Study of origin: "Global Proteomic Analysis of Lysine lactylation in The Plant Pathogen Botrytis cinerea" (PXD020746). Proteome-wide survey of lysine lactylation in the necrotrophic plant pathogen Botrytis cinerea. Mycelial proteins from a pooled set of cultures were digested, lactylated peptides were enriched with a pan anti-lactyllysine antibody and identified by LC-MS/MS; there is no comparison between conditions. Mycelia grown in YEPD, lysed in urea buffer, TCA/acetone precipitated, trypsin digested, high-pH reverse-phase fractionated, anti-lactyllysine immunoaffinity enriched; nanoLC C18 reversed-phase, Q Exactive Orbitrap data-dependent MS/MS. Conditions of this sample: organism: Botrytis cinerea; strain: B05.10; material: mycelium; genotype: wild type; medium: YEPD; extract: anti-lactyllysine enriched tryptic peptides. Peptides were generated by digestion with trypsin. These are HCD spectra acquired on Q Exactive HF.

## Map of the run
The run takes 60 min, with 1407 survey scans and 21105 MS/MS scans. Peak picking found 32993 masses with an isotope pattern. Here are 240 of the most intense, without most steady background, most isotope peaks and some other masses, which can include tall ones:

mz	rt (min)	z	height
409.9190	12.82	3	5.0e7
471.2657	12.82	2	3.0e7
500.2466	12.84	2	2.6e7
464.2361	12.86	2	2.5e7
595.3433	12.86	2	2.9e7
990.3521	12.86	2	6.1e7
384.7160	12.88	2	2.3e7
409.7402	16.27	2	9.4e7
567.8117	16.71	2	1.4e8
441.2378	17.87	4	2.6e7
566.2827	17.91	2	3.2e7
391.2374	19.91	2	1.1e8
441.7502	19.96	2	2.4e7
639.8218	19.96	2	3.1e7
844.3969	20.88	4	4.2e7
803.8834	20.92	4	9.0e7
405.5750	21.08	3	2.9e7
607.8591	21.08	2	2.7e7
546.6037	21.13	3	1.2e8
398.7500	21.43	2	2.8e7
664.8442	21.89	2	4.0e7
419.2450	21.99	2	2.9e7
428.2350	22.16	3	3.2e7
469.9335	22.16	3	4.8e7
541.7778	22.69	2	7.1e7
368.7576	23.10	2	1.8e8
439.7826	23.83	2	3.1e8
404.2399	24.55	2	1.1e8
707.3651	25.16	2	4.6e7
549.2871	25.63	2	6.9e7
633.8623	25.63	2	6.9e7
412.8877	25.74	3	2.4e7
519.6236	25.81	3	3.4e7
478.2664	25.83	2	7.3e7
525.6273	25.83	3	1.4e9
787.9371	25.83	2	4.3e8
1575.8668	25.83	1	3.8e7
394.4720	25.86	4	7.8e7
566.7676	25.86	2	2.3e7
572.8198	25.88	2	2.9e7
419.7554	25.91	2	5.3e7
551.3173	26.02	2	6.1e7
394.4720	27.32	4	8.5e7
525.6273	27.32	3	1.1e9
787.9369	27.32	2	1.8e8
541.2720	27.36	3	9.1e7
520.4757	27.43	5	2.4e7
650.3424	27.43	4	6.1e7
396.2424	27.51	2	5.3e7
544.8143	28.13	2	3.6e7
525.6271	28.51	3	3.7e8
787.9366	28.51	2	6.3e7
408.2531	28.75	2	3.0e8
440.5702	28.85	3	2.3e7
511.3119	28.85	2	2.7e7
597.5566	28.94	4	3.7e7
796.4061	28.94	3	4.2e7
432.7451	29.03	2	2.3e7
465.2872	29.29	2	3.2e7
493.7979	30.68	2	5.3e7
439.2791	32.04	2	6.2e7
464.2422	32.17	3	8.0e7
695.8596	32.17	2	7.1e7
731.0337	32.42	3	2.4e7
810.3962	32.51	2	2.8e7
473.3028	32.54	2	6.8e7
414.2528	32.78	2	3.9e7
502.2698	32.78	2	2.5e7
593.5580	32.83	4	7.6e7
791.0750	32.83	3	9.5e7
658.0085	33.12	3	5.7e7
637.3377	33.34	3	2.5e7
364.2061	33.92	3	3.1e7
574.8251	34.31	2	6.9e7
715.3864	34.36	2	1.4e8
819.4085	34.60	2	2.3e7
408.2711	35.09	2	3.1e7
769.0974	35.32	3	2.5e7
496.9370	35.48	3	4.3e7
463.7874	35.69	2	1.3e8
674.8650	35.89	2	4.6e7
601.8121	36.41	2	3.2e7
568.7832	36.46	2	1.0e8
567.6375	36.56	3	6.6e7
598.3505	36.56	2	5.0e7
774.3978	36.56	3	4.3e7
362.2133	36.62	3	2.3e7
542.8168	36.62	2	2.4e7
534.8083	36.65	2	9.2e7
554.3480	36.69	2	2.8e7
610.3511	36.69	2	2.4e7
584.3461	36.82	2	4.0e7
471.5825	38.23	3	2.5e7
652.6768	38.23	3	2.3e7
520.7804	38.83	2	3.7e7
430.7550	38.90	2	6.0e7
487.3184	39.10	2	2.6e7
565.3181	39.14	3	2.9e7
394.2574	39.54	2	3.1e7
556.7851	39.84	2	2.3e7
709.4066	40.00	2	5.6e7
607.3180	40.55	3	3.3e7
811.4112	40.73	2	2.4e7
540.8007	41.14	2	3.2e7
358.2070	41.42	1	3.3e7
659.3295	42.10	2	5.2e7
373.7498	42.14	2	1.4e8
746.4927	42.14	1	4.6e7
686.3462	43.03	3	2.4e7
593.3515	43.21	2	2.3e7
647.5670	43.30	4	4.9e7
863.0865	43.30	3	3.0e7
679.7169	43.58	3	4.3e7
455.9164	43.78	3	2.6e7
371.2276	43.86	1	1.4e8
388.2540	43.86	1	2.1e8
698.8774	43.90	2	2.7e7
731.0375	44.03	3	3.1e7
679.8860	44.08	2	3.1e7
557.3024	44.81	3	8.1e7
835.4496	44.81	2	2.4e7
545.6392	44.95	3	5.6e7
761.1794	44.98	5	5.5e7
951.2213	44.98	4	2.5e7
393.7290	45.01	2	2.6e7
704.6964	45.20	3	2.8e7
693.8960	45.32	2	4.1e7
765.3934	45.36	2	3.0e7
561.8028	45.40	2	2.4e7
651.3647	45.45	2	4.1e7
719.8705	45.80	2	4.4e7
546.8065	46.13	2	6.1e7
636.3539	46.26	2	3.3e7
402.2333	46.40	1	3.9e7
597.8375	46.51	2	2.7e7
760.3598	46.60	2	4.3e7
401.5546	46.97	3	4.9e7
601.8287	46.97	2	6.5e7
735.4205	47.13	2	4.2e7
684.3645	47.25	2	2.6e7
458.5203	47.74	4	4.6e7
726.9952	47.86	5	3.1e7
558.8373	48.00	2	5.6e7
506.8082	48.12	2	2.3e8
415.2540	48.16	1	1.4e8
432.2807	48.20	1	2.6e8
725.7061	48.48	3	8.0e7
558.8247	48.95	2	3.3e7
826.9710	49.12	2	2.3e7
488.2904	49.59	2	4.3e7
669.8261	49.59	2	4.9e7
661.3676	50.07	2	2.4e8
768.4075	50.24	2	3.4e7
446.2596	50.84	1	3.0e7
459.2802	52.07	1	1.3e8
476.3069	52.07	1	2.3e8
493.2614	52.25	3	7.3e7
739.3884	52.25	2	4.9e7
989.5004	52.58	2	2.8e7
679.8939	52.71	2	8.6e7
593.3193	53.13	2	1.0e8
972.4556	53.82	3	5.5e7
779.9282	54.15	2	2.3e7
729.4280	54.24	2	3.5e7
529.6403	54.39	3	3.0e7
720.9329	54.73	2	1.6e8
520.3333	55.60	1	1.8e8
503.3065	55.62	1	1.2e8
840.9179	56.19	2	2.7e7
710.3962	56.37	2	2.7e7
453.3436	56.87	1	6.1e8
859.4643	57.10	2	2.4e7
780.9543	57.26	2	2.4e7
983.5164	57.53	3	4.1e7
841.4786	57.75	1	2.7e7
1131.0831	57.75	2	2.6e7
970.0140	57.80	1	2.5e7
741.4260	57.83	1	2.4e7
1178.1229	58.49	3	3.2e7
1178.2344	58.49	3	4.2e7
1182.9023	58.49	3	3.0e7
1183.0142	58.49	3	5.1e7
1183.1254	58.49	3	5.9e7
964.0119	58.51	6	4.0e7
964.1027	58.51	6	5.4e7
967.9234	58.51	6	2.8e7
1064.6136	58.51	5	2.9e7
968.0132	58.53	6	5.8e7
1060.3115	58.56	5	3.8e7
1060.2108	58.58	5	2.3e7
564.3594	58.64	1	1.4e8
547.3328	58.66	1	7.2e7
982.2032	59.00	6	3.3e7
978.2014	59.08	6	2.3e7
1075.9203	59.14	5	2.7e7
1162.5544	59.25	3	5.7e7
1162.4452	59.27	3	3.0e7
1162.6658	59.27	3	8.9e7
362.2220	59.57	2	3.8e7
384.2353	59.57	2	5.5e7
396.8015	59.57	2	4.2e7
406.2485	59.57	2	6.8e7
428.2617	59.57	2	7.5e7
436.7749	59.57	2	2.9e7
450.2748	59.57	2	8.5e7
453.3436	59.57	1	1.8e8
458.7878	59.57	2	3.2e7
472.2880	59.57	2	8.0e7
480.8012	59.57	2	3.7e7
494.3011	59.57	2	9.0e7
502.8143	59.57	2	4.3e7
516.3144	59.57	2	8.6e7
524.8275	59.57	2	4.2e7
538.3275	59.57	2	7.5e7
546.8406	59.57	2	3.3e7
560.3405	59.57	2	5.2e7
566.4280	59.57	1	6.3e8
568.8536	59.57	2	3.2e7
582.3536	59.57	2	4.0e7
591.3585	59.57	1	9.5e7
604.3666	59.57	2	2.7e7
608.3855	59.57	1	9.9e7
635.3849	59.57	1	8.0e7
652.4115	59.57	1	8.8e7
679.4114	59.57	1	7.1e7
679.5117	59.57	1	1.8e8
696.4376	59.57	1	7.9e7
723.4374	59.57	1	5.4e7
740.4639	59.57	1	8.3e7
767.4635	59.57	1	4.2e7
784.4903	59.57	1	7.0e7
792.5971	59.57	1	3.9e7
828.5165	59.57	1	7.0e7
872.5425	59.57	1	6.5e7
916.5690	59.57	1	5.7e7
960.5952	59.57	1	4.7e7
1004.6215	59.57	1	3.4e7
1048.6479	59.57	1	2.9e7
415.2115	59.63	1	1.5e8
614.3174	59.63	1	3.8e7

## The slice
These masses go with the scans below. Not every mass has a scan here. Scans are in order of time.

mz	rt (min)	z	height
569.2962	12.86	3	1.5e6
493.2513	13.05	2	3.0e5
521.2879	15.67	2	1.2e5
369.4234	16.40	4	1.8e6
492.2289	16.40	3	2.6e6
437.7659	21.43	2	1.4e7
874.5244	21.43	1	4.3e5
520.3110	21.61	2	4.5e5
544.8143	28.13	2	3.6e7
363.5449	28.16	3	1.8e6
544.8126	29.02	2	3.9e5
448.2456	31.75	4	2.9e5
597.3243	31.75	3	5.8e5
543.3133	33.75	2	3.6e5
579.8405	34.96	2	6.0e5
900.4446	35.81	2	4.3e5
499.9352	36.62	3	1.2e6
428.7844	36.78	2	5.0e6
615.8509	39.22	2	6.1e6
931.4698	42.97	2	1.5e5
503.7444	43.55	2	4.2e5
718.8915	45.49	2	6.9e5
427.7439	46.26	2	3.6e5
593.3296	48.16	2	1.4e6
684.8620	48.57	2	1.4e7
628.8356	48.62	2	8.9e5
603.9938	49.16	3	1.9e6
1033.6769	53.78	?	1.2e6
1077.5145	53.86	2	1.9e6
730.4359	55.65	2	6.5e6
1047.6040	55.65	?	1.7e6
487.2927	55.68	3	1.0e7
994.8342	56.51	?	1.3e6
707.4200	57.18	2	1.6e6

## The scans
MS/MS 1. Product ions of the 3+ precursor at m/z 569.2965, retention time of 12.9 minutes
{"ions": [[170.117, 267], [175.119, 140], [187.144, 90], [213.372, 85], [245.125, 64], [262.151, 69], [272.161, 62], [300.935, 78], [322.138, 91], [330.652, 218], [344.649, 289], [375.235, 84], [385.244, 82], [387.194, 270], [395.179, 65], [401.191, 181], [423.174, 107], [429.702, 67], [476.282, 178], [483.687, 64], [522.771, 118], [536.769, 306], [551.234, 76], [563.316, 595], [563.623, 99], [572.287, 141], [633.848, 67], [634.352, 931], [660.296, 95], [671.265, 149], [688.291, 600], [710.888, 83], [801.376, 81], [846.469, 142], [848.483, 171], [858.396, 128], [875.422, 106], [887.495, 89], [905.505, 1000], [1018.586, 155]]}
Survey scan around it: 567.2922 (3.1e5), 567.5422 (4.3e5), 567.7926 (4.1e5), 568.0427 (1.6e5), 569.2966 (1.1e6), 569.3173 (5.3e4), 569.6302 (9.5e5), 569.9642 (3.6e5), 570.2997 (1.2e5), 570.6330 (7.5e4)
Peptide: GGGNHQHIGK[hydroxyisobutyryl]ASTISR
Chance of being right: 90%
Next best: none in contention
Fragment assignments:
175.119  y1
245.125  y2-NH3
262.151  y2
272.161  internal GK[hydroxyisobutyryl]
344.649  b7^2
375.235  y3
385.244  internal IGK[hydroxyisobutyryl]
395.179  a5
401.191  b8^2
423.174  b5
429.702  b9^2
476.282  y4
536.769  b10^2
551.234  b6
563.316  y5
563.623  precursor-NH3^3
572.287  b11^2
633.848  y11-NH3^2
634.352  y6
660.296  a7
671.265  b7-NH3
688.291  b7
710.888  y12^2
801.376  b8
848.483  y7
858.396  b9
887.495  y8-H2O
905.505  y8
1018.586  y9

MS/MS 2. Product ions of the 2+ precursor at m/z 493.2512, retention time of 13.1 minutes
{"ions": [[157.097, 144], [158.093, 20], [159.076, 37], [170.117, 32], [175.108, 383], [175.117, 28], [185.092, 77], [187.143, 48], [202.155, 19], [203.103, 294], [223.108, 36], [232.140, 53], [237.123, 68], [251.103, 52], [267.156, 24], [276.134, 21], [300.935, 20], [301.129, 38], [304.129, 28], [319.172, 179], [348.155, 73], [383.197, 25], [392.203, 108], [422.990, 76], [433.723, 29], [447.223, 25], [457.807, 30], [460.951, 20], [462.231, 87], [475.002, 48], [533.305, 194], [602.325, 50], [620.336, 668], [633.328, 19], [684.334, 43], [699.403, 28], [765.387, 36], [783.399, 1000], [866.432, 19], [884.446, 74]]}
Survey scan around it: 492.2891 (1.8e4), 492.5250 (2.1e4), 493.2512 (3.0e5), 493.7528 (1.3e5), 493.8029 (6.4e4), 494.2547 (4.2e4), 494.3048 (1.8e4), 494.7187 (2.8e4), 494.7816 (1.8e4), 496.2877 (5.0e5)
Peptide: TTYSK[hydroxyisobutyryl]SGR
Chance of being right: 90%
Next best: none in contention
Fragment assignments:
158.093  y1-NH3
175.108  a2
175.117  y1
185.092  b2-H2O
203.103  b2
223.108  internal YS-CO
232.140  y2
251.103  internal YS
267.156  y4^2
319.172  y3
348.155  b3-H2O
383.197  y6-H2O^2
392.203  y6^2
433.723  y7-H2O^2
533.305  y4
602.325  y5-H2O
620.336  y5
765.387  y6-H2O
783.399  y6
866.432  y7-H2O
884.446  y7

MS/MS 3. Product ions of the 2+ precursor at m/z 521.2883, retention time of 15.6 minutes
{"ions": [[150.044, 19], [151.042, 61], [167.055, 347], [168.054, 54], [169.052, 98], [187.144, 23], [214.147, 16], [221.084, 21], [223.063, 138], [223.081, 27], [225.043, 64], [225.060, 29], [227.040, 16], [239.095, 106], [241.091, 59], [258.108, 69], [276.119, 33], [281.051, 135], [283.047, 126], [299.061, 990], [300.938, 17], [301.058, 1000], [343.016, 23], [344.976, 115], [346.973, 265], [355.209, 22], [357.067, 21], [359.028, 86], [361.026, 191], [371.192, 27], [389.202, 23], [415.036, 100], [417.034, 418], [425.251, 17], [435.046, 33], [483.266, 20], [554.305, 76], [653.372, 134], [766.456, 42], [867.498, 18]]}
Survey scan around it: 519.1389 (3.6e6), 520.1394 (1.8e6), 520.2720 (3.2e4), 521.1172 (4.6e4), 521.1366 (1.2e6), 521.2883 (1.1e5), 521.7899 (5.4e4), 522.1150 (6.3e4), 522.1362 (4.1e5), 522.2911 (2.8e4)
Peptide: SSTIVAQHAK
Chance of being right: 90%
Next best: none in contention
Fragment assignments:
258.108  b3-H2O
276.119  b3
355.209  y3
371.192  b4-H2O
389.202  b4
425.251  y8-H2O^2
483.266  y4
554.305  y5
653.372  y6
766.456  y7
867.498  y8

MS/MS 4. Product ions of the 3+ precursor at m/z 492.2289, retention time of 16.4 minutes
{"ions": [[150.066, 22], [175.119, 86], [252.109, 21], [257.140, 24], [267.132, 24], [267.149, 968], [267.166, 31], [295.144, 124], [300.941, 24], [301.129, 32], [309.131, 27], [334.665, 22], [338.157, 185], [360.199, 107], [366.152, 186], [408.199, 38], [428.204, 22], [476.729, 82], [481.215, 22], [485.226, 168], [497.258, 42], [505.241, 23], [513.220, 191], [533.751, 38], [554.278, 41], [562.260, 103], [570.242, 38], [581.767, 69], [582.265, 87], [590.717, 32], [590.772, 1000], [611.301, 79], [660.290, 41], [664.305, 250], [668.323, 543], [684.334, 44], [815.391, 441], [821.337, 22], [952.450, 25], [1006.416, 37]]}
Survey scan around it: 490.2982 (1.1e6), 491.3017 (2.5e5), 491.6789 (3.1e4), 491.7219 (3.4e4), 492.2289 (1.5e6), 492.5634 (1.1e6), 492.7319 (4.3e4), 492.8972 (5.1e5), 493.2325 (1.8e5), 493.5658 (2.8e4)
Peptide: FFGGGGHFGGGHGQR
Chance of being right: 99%
Next best: none in contention
Fragment assignments:
175.119  y1
252.109  internal GGH
267.149  a2
295.144  b2
309.131  internal GGGH
334.665  y7^2
360.199  y3
408.199  y8^2
476.729  y9^2
497.258  y4
505.241  y10^2
533.751  y11^2
554.278  y5
562.260  y12^2
590.772  y13^2
611.301  y6
660.290  b7
664.305  y14^2
668.323  y7
815.391  y8
952.450  y9

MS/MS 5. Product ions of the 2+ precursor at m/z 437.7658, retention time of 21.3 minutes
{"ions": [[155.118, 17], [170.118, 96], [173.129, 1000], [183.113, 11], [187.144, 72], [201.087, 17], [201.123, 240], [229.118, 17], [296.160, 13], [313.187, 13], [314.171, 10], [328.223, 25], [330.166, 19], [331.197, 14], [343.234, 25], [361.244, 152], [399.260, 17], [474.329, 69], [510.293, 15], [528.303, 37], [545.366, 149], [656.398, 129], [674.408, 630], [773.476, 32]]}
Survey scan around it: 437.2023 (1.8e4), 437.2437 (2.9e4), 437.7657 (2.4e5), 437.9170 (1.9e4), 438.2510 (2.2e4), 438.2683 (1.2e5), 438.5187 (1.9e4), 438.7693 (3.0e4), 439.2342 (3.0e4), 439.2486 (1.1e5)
Peptide: TVEALK[hydroxyisobutyryl]K
Chance of being right: 85%
Next best: TVEALKK[hydroxyisobutyryl] (prob. 5%)
These differ only in where the modification sits.
Fragment assignments under the best match:
173.129  a2
183.113  b2-H2O
201.087  internal EA
201.123  b2
229.118  internal VE
296.160  internal EAL-H2O
314.171  internal EAL
328.223  internal LK[hydroxyisobutyryl]
330.166  b3
343.234  y2-H2O
361.244  y2
399.260  internal ALK[hydroxyisobutyryl]
474.329  y3
528.303  internal EALK[hydroxyisobutyryl]
545.366  y4
656.398  y5-H2O
674.408  y5
773.476  y6

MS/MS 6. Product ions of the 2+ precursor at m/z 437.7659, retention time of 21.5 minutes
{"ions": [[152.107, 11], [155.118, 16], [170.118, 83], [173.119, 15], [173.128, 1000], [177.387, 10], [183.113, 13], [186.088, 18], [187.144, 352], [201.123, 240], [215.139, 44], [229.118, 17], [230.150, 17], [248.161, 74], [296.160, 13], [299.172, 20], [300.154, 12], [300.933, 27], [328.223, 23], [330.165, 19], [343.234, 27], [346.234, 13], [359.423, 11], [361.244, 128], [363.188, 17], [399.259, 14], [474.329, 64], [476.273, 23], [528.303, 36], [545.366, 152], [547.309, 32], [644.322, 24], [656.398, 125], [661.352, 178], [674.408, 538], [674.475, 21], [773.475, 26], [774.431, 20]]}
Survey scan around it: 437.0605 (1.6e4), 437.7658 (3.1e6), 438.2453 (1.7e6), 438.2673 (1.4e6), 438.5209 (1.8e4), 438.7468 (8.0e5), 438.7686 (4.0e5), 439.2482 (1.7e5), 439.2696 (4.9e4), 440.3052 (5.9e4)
Same precursor as scan 5 and at about the same time. Shared peaks include scan 5's b2, b3, y2, y3, y4, y5 and y6.
Peptide: TVEALK[hydroxyisobutyryl]K
Chance of being right: 80%
Next best: TVEALKK[hydroxyisobutyryl] (prob. 10%)
These differ only in where the modification sits.
Fragment assignments under the best match:
173.128  a2
183.113  b2-H2O
201.123  b2
229.118  internal VE
300.154  internal VEA
328.223  internal LK[hydroxyisobutyryl]
330.165  b3
343.234  y2-H2O
361.244  y2
399.259  internal ALK[hydroxyisobutyryl]
474.329  y3
528.303  internal EALK[hydroxyisobutyryl]
545.366  y4
656.398  y5-H2O
674.408  y5
773.475  y6

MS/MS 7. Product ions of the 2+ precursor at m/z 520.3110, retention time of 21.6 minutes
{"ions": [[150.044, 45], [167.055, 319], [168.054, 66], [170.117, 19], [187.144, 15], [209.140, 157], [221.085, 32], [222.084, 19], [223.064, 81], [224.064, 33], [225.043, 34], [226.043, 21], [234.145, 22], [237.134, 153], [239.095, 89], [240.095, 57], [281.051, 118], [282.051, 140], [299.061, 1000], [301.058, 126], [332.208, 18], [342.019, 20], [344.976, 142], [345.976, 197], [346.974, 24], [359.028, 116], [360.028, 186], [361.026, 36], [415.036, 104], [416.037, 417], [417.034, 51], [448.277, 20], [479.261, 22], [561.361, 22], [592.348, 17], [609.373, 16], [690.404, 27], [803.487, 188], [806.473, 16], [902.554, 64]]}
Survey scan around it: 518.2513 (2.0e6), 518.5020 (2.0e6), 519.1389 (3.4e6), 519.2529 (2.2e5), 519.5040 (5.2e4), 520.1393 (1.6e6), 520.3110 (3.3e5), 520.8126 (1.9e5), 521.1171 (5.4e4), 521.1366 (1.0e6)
Peptide: HVLEIK[hydroxyisobutyryl]SK
Chance of being right: 90%
Next best: none in contention
Fragment assignments:
209.140  a2
234.145  y2
237.134  b2
332.208  b3-H2O
448.277  y3
479.261  b4
561.361  y4
592.348  b5
690.404  y5
803.487  y6
806.473  b6
902.554  y7

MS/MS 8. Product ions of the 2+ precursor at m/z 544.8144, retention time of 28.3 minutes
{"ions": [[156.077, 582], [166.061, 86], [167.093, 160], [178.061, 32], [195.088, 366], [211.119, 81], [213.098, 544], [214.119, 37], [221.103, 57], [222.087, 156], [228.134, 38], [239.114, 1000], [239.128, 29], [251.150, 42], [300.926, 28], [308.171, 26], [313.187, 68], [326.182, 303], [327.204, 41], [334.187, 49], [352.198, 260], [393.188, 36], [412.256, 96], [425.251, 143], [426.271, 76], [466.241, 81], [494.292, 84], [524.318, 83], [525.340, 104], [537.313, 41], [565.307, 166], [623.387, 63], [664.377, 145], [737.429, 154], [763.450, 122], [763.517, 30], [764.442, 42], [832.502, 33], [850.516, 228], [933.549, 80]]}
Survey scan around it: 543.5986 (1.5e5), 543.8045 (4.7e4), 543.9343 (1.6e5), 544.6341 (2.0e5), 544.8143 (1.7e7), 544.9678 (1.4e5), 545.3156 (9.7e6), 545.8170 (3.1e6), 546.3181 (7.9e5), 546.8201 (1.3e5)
Peptide: THINVVVIGH
Chance of being right: 99%
Next best: none in contention
Fragment assignments:
156.077  y1
195.088  y2-H2O
211.119  a2
213.098  y2
214.119  internal NV
221.103  b2-H2O
228.134  internal IN
239.114  b2
251.150  internal HI
308.171  y3-H2O
313.187  internal NVV
326.182  y3
327.204  internal INV
334.187  b3-H2O
352.198  b3
412.256  internal NVVV
425.251  y4
426.271  internal INVV
466.241  b4
494.292  y9^2
524.318  y5
537.313  a5
565.307  b5
623.387  y6
664.377  b6
737.429  y7
763.450  b7
850.516  y8
933.549  b9

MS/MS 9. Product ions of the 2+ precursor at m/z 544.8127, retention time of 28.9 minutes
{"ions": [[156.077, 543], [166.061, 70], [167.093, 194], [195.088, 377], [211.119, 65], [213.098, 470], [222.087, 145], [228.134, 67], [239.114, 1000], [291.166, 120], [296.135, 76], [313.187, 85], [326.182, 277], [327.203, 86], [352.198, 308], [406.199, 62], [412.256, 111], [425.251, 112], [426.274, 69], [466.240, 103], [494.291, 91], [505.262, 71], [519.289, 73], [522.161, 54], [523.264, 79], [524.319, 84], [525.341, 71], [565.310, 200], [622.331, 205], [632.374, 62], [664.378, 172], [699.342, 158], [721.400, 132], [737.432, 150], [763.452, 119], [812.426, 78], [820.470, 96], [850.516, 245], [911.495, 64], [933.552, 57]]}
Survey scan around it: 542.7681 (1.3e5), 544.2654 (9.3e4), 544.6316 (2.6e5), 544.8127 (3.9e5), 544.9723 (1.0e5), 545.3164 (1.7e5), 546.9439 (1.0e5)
The same precursor as scan 8. The peaks in common include that scan's y1, y2, y3, y4, y5, y7, y8 and y9^2.
Peptide: THINVVVIGH
Chance of being right: 99%
Next best: none in contention
Fragment assignments:
156.077  y1
195.088  y2-H2O
211.119  a2
213.098  y2
228.134  internal IN
239.114  b2
313.187  internal NVV
326.182  y3
327.203  internal INV
352.198  b3
412.256  internal NVVV
425.251  y4
426.274  internal INVV
466.240  b4
494.291  y9^2
524.319  y5
565.310  b5
664.378  b6
737.432  y7
763.452  b7
850.516  y8
933.552  b9

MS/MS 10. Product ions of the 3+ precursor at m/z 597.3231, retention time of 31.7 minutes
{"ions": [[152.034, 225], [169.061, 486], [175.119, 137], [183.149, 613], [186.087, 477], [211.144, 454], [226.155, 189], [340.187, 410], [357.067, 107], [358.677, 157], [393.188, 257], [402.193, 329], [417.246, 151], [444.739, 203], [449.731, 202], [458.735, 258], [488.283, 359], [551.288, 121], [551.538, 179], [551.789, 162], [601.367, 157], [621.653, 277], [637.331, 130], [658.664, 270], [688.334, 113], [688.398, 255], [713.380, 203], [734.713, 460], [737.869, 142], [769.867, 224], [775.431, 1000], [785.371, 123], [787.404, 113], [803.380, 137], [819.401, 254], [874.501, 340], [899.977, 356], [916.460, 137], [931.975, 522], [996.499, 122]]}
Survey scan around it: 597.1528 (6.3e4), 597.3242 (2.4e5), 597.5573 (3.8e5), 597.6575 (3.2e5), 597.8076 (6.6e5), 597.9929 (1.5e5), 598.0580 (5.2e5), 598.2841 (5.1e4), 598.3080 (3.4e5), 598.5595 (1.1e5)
Peptide: IHEHAQSLVSSLALER
Chance of being right: 99%
Next best: none in contention
Fragment assignments:
175.119  y1
358.677  b6^2
393.188  b7-H2O^2
402.193  b7^2
417.246  y3
449.731  b8-H2O^2
458.735  b8^2
488.283  y4
551.789  b10^2
601.367  y5
688.398  y6
775.431  y7
785.371  b7-H2O
803.380  b7
874.501  y8
916.460  b8

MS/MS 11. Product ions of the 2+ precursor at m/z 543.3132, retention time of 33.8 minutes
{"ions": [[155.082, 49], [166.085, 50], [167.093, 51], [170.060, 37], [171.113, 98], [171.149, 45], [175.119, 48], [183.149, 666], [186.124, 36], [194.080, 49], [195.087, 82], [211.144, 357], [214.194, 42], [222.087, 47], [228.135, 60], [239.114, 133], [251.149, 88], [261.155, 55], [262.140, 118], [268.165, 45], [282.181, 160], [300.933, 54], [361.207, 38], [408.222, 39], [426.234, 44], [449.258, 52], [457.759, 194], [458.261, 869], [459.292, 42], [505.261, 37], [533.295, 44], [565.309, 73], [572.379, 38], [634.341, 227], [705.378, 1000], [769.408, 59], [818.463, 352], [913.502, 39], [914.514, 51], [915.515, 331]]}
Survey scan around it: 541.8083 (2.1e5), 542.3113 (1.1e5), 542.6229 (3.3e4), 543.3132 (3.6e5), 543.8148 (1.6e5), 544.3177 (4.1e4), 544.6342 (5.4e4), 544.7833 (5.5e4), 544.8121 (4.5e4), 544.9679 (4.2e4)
Peptide: GIPLATATVDK
Chance of being right: 98%
Next best: none in contention
Fragment assignments:
171.113  b2
183.149  internal IP-CO
211.144  internal IP
262.140  y2
268.165  b3
282.181  internal PLA
361.207  y3
449.258  y9-H2O^2
458.261  y9^2
533.295  y5
634.341  y6
705.378  y7
818.463  y8
915.515  y9

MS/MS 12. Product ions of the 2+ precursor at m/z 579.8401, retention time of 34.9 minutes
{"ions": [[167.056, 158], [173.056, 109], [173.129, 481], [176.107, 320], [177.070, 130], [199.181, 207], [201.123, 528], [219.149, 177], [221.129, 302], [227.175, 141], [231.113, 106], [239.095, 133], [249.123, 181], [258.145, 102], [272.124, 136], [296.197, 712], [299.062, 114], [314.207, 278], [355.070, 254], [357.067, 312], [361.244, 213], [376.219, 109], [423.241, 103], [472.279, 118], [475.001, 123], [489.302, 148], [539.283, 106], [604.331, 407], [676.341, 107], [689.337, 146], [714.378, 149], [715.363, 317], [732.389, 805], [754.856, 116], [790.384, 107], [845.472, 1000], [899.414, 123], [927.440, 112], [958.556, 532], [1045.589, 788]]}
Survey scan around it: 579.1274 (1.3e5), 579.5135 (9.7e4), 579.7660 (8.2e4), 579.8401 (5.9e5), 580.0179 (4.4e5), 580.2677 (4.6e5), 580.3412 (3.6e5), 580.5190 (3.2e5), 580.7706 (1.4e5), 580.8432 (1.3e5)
Peptide: ISLLQDQK[hydroxyisobutyryl]K
Chance of being right: 80%
Next best: ISLLQDQKK[hydroxyisobutyryl] (prob. 10%)
These differ only in where the modification sits.
Fragment assignments under the best match:
173.129  a2
199.181  internal LL-CO
201.123  b2
227.175  internal LL
296.197  b3-H2O
314.207  b3
361.244  y2
423.241  y6^2
472.279  y3-NH3
489.302  y3
604.331  y4
714.378  y5-H2O
715.363  y5-NH3
732.389  y5
845.472  y6
958.556  y7
1045.589  y8

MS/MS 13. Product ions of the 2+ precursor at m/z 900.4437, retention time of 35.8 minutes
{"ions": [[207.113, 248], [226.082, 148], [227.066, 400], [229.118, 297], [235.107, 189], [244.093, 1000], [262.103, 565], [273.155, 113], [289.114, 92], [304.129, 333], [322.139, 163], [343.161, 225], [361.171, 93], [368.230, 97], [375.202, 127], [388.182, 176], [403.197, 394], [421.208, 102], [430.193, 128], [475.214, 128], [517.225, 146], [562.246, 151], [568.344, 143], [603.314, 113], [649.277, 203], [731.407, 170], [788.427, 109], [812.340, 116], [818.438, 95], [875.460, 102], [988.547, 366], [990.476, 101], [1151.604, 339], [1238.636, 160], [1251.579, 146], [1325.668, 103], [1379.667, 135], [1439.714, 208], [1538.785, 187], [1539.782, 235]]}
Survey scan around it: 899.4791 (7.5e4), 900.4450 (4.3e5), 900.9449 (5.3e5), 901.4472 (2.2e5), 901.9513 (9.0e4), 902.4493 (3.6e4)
Peptide: AYSVKPAASLYSSGGVEN
Chance of being right: 99%
Next best: none in contention
Fragment assignments:
207.113  a2
229.118  internal VE
235.107  b2
244.093  y2-H2O
262.103  y2
289.114  internal SSGG
304.129  b3-H2O
322.139  b3
343.161  y3-H2O
361.171  y3
368.230  internal KPAA
403.197  b4-H2O
421.208  b4
475.214  y5
562.246  y6
603.314  internal PAASLY
649.277  y7
788.427  b8
812.340  y8
875.460  b9
988.547  b10
1151.604  b11
1238.636  b12
1251.579  y13
1325.668  b13
1379.667  y14
1439.714  b15
1538.785  b16
1539.782  b16 M+1

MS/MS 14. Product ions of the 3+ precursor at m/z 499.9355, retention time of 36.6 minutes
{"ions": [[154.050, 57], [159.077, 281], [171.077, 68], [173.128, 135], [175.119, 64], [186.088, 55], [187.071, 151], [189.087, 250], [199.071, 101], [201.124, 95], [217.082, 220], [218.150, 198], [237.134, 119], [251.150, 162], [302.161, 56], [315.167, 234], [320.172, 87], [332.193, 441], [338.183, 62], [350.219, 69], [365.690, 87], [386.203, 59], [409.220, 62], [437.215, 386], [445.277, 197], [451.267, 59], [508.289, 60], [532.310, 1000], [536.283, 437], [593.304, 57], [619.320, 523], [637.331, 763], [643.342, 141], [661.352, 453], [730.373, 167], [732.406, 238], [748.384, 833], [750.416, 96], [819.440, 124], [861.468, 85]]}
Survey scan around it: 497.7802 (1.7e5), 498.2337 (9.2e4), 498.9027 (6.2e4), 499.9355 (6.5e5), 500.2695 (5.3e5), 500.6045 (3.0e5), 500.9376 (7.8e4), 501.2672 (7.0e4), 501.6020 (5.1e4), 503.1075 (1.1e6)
Peptide: DAIHVTISESINAK
Chance of being right: 99%
Next best: none in contention
Fragment assignments:
159.077  a2
186.088  internal NA
187.071  b2
189.087  internal SE-CO
199.071  internal SE-H2O
201.124  y2-NH3
217.082  internal SE
218.150  y2
237.134  internal HV
251.150  internal IH
315.167  y3-NH3
320.172  internal HVT-H2O
332.193  y3
338.183  internal HVT
350.219  internal IHV
365.690  y7-H2O^2
386.203  internal SINA
409.220  a4
437.215  b4
445.277  y4
451.267  internal IHVT
508.289  a5
532.310  y5
536.283  b5
619.320  b6-H2O
637.331  b6
643.342  y6-H2O
661.352  y6
730.373  y7-H2O
732.406  b7-H2O
748.384  y7
750.416  b7
819.440  b8-H2O
861.468  y8

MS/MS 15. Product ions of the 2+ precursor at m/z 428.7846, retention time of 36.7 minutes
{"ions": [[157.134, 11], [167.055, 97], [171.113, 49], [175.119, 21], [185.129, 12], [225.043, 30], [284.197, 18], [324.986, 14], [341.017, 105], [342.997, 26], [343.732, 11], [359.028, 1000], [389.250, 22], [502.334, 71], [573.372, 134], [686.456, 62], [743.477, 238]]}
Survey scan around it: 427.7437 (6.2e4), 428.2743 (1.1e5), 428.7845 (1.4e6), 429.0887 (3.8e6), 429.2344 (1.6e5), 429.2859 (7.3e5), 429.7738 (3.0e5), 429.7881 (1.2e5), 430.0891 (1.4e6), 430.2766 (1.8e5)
Peptide: IGLALK[hydroxyisobutyryl]R
Chance of being right: 90%
Next best: none in contention
Fragment assignments:
171.113  b2
175.119  y1
284.197  b3
343.732  y5^2
389.250  y2
502.334  y3
573.372  y4
686.456  y5
743.477  y6

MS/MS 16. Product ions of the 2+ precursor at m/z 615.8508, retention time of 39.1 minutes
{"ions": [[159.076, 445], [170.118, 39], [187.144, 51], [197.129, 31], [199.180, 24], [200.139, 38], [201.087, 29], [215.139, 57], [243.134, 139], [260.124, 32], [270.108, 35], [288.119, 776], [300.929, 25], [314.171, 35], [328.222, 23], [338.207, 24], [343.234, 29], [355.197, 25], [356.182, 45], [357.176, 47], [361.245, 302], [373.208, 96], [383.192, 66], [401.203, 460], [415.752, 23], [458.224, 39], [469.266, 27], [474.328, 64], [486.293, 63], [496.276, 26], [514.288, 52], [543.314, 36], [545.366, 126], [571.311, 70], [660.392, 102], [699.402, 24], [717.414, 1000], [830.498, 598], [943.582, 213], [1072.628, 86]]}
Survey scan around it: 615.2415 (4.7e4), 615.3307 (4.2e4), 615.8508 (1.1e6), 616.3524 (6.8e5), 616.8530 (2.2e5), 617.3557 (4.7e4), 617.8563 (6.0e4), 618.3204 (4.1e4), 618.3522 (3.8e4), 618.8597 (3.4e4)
Peptide: SAELIGDAIK[hydroxyisobutyryl]K
Chance of being right: 75%
Next best: SAELIGDAIKK[hydroxyisobutyryl] (prob. 15%)
These differ only in where the modification sits.
Fragment assignments under the best match:
159.076  b2
201.087  internal AE
215.139  internal EL-CO
243.134  internal EL
260.124  a3
270.108  b3-H2O
288.119  b3
314.171  internal AEL
328.222  internal IK[hydroxyisobutyryl]
343.234  y2-H2O
357.176  internal IGDA
361.245  y2
373.208  a4
383.192  b4-H2O
401.203  b4
415.752  y7^2
474.328  y3
486.293  a5
496.276  b5-H2O
514.288  b5
543.314  a6
545.366  y4
571.311  b6
660.392  y5
699.402  y6-H2O
717.414  y6
830.498  y7
943.582  y8
1072.628  y9

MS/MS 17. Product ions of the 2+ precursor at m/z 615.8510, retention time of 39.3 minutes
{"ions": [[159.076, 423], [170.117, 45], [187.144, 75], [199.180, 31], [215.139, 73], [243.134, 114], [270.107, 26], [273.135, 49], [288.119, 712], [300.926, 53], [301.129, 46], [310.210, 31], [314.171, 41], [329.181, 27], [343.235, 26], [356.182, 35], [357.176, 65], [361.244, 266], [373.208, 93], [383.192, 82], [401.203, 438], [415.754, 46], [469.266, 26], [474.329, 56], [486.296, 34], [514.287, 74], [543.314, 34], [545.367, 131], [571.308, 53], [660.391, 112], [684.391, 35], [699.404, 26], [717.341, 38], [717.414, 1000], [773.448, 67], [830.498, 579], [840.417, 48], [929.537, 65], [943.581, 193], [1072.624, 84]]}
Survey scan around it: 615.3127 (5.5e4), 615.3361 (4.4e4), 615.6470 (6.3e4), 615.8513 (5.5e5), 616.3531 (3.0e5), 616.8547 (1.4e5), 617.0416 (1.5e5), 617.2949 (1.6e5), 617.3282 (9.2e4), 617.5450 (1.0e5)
Peptide: SAELIGDAIK[hydroxyisobutyryl]K
Chance of being right: 60%
Next best: SAELIGDAIKK[hydroxyisobutyryl] (prob. 30%)
These differ only in where the modification sits.
Fragment assignments under the best match:
159.076  b2
215.139  internal EL-CO
243.134  internal EL
270.107  b3-H2O
288.119  b3
314.171  internal AEL
343.235  y2-H2O
357.176  internal IGDA
361.244  y2
373.208  a4
383.192  b4-H2O
401.203  b4
415.754  y7^2
474.329  y3
514.287  b5
543.314  a6
545.367  y4
571.308  b6
660.391  y5
699.404  y6-H2O
717.414  y6
830.498  y7
943.581  y8
1072.624  y9

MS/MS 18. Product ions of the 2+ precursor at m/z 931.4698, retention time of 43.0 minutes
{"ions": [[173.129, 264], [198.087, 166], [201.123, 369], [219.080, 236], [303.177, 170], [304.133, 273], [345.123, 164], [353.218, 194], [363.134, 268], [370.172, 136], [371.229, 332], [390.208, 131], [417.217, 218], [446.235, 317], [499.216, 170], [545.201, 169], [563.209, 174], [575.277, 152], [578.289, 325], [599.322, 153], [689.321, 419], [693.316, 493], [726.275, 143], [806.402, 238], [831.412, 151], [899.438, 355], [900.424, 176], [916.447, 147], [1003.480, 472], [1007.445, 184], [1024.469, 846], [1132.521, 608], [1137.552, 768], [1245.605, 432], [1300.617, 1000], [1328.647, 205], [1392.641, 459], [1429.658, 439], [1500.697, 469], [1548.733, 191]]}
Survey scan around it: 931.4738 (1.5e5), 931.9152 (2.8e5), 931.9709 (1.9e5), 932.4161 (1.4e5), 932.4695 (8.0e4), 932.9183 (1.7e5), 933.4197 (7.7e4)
Peptide: SIIGVM[Oxidation]IESNINEGNQK
Chance of being right: 99%
Next best: none in contention
Fragment assignments:
173.129  a2
201.123  b2
304.133  internal GVM[Oxidation]
353.218  b4-H2O
371.229  b4
417.217  internal IGVM[Oxidation]
446.235  y4
575.277  y5
599.322  b6-H2O
689.321  y6
831.412  y15^2
916.447  y8
1003.480  y9
1132.521  y10
1245.605  y11
1328.647  y12-CH4SO
1392.641  y12
1548.733  y14

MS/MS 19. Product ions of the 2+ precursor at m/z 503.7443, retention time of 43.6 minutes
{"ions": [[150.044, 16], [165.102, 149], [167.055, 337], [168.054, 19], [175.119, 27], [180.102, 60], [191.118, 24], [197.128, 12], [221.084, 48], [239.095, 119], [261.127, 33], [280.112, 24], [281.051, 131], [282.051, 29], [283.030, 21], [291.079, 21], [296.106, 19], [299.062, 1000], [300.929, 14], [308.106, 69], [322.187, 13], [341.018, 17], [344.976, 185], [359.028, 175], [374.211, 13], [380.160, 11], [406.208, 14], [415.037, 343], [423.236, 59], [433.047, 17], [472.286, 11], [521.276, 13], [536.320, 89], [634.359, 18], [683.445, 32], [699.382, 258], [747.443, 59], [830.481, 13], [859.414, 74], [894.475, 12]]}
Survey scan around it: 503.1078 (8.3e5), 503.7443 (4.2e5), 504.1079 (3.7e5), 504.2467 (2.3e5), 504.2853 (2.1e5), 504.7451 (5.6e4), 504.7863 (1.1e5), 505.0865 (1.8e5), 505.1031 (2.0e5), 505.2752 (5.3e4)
Peptide: FC[Carbamidomethyl]YITFR
Chance of being right: 99%
Next best: none in contention
Fragment assignments:
175.119  y1
280.112  a2
308.106  b2
322.187  y2
406.208  y3-NH3
423.236  y3
536.320  y4
699.382  y5
859.414  y6

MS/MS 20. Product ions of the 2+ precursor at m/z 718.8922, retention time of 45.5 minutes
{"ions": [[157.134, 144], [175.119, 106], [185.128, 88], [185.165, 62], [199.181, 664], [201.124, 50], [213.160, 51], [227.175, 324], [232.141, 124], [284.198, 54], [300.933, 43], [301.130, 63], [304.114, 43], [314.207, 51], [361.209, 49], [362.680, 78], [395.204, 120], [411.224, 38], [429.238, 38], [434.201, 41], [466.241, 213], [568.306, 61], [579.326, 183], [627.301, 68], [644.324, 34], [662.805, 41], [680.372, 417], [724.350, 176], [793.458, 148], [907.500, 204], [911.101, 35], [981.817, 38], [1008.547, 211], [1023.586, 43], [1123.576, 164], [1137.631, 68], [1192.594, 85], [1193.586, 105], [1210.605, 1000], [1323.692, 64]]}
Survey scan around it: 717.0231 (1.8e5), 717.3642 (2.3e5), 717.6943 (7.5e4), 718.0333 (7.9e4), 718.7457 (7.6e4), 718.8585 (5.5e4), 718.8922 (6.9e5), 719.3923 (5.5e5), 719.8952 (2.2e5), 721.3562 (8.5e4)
Peptide: ILSDTNLTLAYGR
Chance of being right: 99%
Next best: none in contention
Fragment assignments:
157.134  internal LA-CO
175.119  y1
185.128  internal LA
199.181  a2
201.124  internal LS
227.175  b2
232.141  y2
304.114  internal SDT
314.207  b3
395.204  y3
411.224  b4-H2O
429.238  b4
466.241  y4
579.326  y5
627.301  b6-NH3
644.324  b6
680.372  y6
793.458  y7
907.500  y8
1008.547  y9
1123.576  y10
1192.594  y11-H2O
1193.586  y11-NH3
1210.605  y11
1323.692  y12

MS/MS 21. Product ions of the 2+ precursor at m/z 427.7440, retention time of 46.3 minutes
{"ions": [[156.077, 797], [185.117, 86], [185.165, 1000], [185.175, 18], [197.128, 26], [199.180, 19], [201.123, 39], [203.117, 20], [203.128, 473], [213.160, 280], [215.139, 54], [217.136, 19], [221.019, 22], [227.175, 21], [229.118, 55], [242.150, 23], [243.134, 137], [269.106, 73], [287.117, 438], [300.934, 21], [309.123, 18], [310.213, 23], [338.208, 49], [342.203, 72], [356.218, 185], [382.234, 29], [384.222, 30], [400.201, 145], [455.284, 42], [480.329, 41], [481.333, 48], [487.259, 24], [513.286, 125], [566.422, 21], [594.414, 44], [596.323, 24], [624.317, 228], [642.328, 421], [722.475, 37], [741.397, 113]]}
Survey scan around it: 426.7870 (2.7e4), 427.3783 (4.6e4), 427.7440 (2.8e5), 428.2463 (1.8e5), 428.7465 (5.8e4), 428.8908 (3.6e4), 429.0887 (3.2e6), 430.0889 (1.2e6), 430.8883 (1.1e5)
Peptide: LVELLMH
Chance of being right: 99%
Next best: none in contention
Fragment assignments:
156.077  y1
185.165  a2
199.180  internal LL-CO
201.123  internal VE-CO
213.160  b2
215.139  internal EL-CO
227.175  internal LL
229.118  internal VE
243.134  internal EL
269.106  y2-H2O
287.117  y2
338.208  internal ELL-H2O
342.203  b3
356.218  internal ELL
400.201  y3
455.284  b4
487.259  internal ELLM
513.286  y4
624.317  y5-H2O
642.328  y5
741.397  y6

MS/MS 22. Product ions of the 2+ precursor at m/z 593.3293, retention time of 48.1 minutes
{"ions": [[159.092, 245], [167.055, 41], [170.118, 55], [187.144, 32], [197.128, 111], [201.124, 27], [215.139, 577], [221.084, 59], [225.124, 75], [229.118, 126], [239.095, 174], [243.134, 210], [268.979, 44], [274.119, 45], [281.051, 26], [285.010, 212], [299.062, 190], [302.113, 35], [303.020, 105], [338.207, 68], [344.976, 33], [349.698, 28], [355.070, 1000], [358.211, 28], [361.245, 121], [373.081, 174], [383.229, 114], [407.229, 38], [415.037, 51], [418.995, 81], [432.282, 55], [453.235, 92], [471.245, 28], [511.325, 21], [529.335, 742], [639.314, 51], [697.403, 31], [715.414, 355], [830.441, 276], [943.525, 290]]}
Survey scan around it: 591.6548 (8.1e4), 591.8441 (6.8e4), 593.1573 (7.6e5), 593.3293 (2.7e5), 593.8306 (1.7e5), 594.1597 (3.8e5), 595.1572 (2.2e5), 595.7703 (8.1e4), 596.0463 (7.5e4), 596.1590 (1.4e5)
Peptide: EILDWPAK[hydroxyisobutyryl]K
Chance of being right: 85%
Next best: EILDWPAKK[hydroxyisobutyryl] (prob. 5%)
These differ only in where the modification sits.
Fragment assignments under the best match:
159.092  immonium W
201.124  internal LD-CO
215.139  a2
225.124  b2-H2O
229.118  internal LD
243.134  b2
274.119  internal DW-CO
302.113  internal DW
338.207  b3-H2O
349.698  y5-NH3^2
358.211  y5^2
361.245  y2
383.229  internal PAK[hydroxyisobutyryl]
432.282  y3
453.235  b4-H2O
471.245  b4
511.325  y4-H2O
529.335  y4
639.314  b5-H2O
715.414  y5
830.441  y6
943.525  y7

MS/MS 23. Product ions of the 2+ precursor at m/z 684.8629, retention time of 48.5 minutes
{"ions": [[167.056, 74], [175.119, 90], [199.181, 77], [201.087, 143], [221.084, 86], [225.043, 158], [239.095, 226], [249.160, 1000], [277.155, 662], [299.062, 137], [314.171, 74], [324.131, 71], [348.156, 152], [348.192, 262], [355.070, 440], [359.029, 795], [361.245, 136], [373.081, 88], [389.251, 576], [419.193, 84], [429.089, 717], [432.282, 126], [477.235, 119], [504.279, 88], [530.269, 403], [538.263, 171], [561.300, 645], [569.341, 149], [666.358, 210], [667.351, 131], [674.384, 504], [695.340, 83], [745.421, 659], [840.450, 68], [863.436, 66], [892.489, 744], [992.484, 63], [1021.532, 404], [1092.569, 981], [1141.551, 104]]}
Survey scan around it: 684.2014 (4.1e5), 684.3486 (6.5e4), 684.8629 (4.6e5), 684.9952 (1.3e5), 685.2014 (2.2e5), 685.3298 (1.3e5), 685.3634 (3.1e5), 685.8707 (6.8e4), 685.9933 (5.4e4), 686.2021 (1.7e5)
Peptide: YLAEFAIGDK[hydroxyisobutyryl]R
Chance of being right: 90%
Next best: none in contention
Fragment assignments:
175.119  y1
201.087  internal AE
249.160  a2
277.155  b2
314.171  internal LAE
348.156  internal AEF
348.192  b3
389.251  y2
419.193  internal AEFA
477.235  b4
504.279  y3
561.300  y4
674.384  y5
695.340  b6
745.421  y6
892.489  y7
1021.532  y8
1092.569  y9

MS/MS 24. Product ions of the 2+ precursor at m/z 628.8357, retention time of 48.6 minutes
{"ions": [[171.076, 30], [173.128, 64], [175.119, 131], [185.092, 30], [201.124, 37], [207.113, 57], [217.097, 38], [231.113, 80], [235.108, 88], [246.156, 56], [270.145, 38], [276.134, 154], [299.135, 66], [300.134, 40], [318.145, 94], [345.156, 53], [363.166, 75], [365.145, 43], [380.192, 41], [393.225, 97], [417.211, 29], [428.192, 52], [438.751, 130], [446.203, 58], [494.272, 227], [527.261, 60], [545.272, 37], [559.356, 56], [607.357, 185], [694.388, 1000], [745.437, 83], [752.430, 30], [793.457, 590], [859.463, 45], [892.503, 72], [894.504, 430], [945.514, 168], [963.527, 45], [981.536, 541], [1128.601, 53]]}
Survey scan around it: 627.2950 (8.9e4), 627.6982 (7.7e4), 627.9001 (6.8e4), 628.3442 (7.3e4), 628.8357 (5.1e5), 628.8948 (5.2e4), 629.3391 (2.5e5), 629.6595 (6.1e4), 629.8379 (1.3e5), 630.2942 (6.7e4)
Peptide: GAFSTVSLTFAR
Chance of being right: 99%
Next best: none in contention
Fragment assignments:
173.128  internal TV-CO
175.119  y1
201.124  internal TV
207.113  internal FS-CO
217.097  internal FS-H2O
235.108  internal FS
246.156  y2
276.134  b3
345.156  b4-H2O
363.166  b4
393.225  y3
438.751  y8-H2O^2
446.203  b5-H2O
494.272  y4
545.272  b6-H2O
607.357  y5
694.388  y6
793.457  y7
894.504  y8
963.527  y9-H2O
981.536  y9
1128.601  y10

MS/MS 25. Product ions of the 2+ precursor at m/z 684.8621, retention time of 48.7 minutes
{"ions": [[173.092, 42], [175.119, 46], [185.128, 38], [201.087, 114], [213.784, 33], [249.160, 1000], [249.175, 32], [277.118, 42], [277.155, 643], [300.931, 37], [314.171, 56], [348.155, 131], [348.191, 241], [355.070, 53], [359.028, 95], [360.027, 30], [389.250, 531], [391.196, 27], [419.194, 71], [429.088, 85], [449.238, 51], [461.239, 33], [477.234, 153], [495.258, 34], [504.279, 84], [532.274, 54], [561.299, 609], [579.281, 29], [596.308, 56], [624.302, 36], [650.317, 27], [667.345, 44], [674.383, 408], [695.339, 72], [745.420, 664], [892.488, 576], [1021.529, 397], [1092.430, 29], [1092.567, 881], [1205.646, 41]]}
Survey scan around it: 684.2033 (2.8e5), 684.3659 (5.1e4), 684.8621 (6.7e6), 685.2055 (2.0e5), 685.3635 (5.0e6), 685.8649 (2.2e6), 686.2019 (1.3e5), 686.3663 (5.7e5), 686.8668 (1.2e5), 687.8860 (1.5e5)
The same precursor as scan 23 and at about the same time. Recurring here: that scan's y2, y3, y4, y5, y6, y7, y8 and y9.
Peptide: YLAEFAIGDK[hydroxyisobutyryl]R
Chance of being right: 90%
Next best: none in contention
Fragment assignments:
173.092  internal AE-CO
175.119  y1
185.128  internal LA
201.087  internal AE
249.160  a2
277.118  internal EF
277.155  b2
314.171  internal LAE
348.155  internal AEF
348.191  b3
389.250  y2
419.194  internal AEFA
449.238  a4
461.239  internal LAEF
477.234  b4
504.279  y3
561.299  y4
596.308  a5
624.302  b5
667.345  a6
674.383  y5
695.339  b6
745.420  y6
892.488  y7
1021.529  y8
1092.567  y9
1205.646  y10

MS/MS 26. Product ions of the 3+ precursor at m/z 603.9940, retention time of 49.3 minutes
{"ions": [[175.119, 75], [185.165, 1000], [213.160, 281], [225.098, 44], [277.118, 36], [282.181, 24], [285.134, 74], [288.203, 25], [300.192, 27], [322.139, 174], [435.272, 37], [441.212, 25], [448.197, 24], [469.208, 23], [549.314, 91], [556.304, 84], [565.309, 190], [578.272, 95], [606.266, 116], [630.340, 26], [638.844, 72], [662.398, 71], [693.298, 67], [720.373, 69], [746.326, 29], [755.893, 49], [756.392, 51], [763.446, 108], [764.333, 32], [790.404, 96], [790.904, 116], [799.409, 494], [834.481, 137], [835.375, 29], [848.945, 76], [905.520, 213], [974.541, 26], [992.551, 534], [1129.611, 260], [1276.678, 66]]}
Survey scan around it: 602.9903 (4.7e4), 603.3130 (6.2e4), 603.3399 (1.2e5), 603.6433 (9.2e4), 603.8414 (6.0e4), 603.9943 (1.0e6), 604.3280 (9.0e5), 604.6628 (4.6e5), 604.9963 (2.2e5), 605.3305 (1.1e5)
Peptide: LVSAYFHSAATLNFIR
Chance of being right: 99%
Next best: none in contention
Fragment assignments:
175.119  y1
185.165  a2
213.160  b2
225.098  internal HS
282.181  b3-H2O
285.134  internal FH
288.203  y2
300.192  b3
322.139  internal SAY
435.272  y3
448.197  internal YFH
469.208  internal SAYF
549.314  y4
556.304  y10-H2O^2
565.309  y10^2
638.844  y11^2
662.398  y5
720.373  y12^2
755.893  y13^2
756.392  y13^2 M+1
763.446  y6
790.404  y14-H2O^2
790.904  y14-H2O^2 M+1
799.409  y14^2
834.481  y7
848.945  y15^2
905.520  y8
974.541  y9-H2O
992.551  y9
1129.611  y10
1276.678  y11

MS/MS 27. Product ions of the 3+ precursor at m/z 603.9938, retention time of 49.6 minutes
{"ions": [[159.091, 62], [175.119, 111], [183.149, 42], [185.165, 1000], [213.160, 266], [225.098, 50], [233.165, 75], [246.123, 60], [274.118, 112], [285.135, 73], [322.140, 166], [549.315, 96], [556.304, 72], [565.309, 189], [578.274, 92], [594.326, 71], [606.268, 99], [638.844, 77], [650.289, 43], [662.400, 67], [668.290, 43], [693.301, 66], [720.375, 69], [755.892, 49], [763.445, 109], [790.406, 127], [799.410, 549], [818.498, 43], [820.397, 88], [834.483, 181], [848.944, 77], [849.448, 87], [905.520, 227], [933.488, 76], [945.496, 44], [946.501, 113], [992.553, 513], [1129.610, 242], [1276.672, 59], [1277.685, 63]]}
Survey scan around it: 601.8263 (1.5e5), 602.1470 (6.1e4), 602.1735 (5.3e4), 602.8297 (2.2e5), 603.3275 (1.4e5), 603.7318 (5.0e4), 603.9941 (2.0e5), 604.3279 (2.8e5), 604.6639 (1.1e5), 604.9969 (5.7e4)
The same precursor as scan 26 and at about the same time. Shared peaks include that scan's y10, y10^2, y11, y11^2, y12^2, y13^2, y14^2 and y15^2.
Peptide: LVSAYFHSAATLNFIR
Chance of being right: 99%
Next best: none in contention
Fragment assignments:
175.119  y1
185.165  a2
213.160  b2
225.098  internal HS
285.135  internal FH
322.140  internal SAY
549.315  y4
556.304  y10-H2O^2
565.309  y10^2
638.844  y11^2
662.400  y5
720.375  y12^2
755.892  y13^2
763.445  y6
790.406  y14-H2O^2
799.410  y14^2
834.483  y7
848.944  y15^2
849.448  y15^2 M+1
905.520  y8
992.553  y9
1129.610  y10
1276.672  y11
1277.685  y11 M+1

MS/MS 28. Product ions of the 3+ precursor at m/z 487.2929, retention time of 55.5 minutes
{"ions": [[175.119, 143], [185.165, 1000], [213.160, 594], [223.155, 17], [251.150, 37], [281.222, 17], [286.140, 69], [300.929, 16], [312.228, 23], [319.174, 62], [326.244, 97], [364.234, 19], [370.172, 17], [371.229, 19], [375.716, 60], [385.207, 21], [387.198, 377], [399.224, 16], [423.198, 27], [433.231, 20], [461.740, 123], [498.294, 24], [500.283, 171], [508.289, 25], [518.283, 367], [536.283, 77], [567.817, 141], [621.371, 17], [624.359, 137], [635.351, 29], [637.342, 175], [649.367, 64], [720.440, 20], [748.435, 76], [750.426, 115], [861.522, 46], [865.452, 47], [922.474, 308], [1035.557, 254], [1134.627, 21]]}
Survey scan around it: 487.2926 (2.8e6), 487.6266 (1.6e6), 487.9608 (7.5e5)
Peptide: LVLVIGDLHIPDR
Chance of being right: 99%
Next best: none in contention
Fragment assignments:
175.119  y1
185.165  a2
213.160  b2
223.155  internal LH-CO
251.150  internal LH
286.140  internal IGD
312.228  internal VLV
319.174  y5^2
326.244  b3
364.234  internal LHI
370.172  y3-NH3
375.716  y6^2
385.207  internal VIGD
387.198  y3
399.224  internal IGDL
423.198  internal GDLH
433.231  y7^2
461.740  y8^2
500.283  y4
518.283  y9^2
567.817  y10^2
624.359  y11^2
637.342  y5
750.426  y6
865.452  y7
922.474  y8
1035.557  y9
1134.627  y10

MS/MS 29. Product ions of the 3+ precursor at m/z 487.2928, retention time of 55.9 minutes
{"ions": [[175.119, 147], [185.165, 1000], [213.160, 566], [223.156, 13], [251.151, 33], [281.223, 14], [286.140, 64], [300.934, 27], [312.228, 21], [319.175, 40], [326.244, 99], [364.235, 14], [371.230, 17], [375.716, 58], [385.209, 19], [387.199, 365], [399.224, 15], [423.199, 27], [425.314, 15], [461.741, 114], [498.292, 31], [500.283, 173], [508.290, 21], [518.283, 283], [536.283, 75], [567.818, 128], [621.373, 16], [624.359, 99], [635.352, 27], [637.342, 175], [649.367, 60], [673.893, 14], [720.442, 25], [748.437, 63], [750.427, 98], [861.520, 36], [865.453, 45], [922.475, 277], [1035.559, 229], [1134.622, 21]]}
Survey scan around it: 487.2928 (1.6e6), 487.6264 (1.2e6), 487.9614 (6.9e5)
The same precursor as scan 28 and at about the same time. Shared peaks include that scan's y7, y8, y8^2, y9, y9^2, y10, y10^2 and y11^2.
Peptide: LVLVIGDLHIPDR
Chance of being right: 99%
Next best: none in contention
Fragment assignments:
175.119  y1
185.165  a2
213.160  b2
223.156  internal LH-CO
251.151  internal LH
286.140  internal IGD
312.228  internal VLV
319.175  y5^2
326.244  b3
364.235  internal LHI
375.716  y6^2
385.209  internal VIGD
387.199  y3
399.224  internal IGDL
423.199  internal GDLH
425.314  b4
461.741  y8^2
500.283  y4
518.283  y9^2
567.818  y10^2
624.359  y11^2
637.342  y5
673.893  y12^2
750.427  y6
865.453  y7
922.475  y8
1035.559  y9
1134.622  y10

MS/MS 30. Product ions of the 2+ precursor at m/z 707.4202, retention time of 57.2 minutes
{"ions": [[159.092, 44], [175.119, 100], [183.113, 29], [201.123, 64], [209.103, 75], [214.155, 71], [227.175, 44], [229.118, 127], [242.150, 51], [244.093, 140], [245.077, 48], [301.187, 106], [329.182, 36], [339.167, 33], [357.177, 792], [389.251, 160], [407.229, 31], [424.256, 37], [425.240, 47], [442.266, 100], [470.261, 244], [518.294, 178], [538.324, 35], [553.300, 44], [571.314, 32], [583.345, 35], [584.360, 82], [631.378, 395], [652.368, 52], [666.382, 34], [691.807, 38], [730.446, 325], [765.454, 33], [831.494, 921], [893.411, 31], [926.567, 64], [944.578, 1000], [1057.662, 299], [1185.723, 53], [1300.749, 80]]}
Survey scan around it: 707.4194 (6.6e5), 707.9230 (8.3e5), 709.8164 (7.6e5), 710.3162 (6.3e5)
Peptide: IDQILTVLEK[hydroxyisobutyryl]R
Chance of being right: 90%
Next best: none in contention
Fragment assignments:
175.119  y1
201.123  a2
214.155  internal QI-CO
227.175  internal IL
229.118  b2
242.150  internal QI
244.093  internal DQ
329.182  a3
339.167  b3-H2O
357.177  b3
389.251  y2
442.266  a4
470.261  b4
518.294  y3
583.345  b5
584.360  y9-H2O^2
631.378  y4
666.382  b6-H2O
730.446  y5
765.454  b7-H2O
831.494  y6
926.567  y7-H2O
944.578  y7
1057.662  y8
1185.723  y9
1300.749  y10

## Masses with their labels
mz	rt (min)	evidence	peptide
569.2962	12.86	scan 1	GGGNHQHIGK[hydroxyisobutyryl]ASTISR
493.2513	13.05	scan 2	TTYSK[hydroxyisobutyryl]SGR
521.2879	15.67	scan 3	SSTIVAQHAK
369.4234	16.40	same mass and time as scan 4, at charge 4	FFGGGGHFGGGHGQR
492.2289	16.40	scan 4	FFGGGGHFGGGHGQR
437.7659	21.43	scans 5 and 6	TVEALK[hydroxyisobutyryl]K (site uncertain)
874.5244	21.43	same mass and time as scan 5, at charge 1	TVEALK[hydroxyisobutyryl]K (site uncertain)
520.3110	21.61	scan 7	HVLEIK[hydroxyisobutyryl]SK
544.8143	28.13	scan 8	THINVVVIGH
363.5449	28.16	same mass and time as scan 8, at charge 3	THINVVVIGH
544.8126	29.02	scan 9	THINVVVIGH
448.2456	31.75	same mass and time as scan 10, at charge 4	IHEHAQSLVSSLALER
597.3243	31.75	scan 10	IHEHAQSLVSSLALER
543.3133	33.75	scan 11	GIPLATATVDK
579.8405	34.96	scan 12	ISLLQDQK[hydroxyisobutyryl]K (site uncertain)
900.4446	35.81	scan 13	AYSVKPAASLYSSGGVEN
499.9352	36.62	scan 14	DAIHVTISESINAK
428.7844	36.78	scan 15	IGLALK[hydroxyisobutyryl]R
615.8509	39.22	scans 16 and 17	SAELIGDAIK[hydroxyisobutyryl]K (site uncertain)
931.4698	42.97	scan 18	SIIGVM[Oxidation]IESNINEGNQK
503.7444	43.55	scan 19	FC[Carbamidomethyl]YITFR
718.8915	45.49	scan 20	ILSDTNLTLAYGR
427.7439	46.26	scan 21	LVELLMH
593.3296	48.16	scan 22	EILDWPAK[hydroxyisobutyryl]K (site uncertain)
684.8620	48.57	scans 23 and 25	YLAEFAIGDK[hydroxyisobutyryl]R
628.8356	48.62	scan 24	GAFSTVSLTFAR
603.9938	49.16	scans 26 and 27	LVSAYFHSAATLNFIR
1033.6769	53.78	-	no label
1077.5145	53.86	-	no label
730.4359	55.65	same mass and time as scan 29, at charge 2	LVLVIGDLHIPDR
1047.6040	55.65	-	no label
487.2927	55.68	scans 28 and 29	LVLVIGDLHIPDR
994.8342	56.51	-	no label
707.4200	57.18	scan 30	IDQILTVLEK[hydroxyisobutyryl]R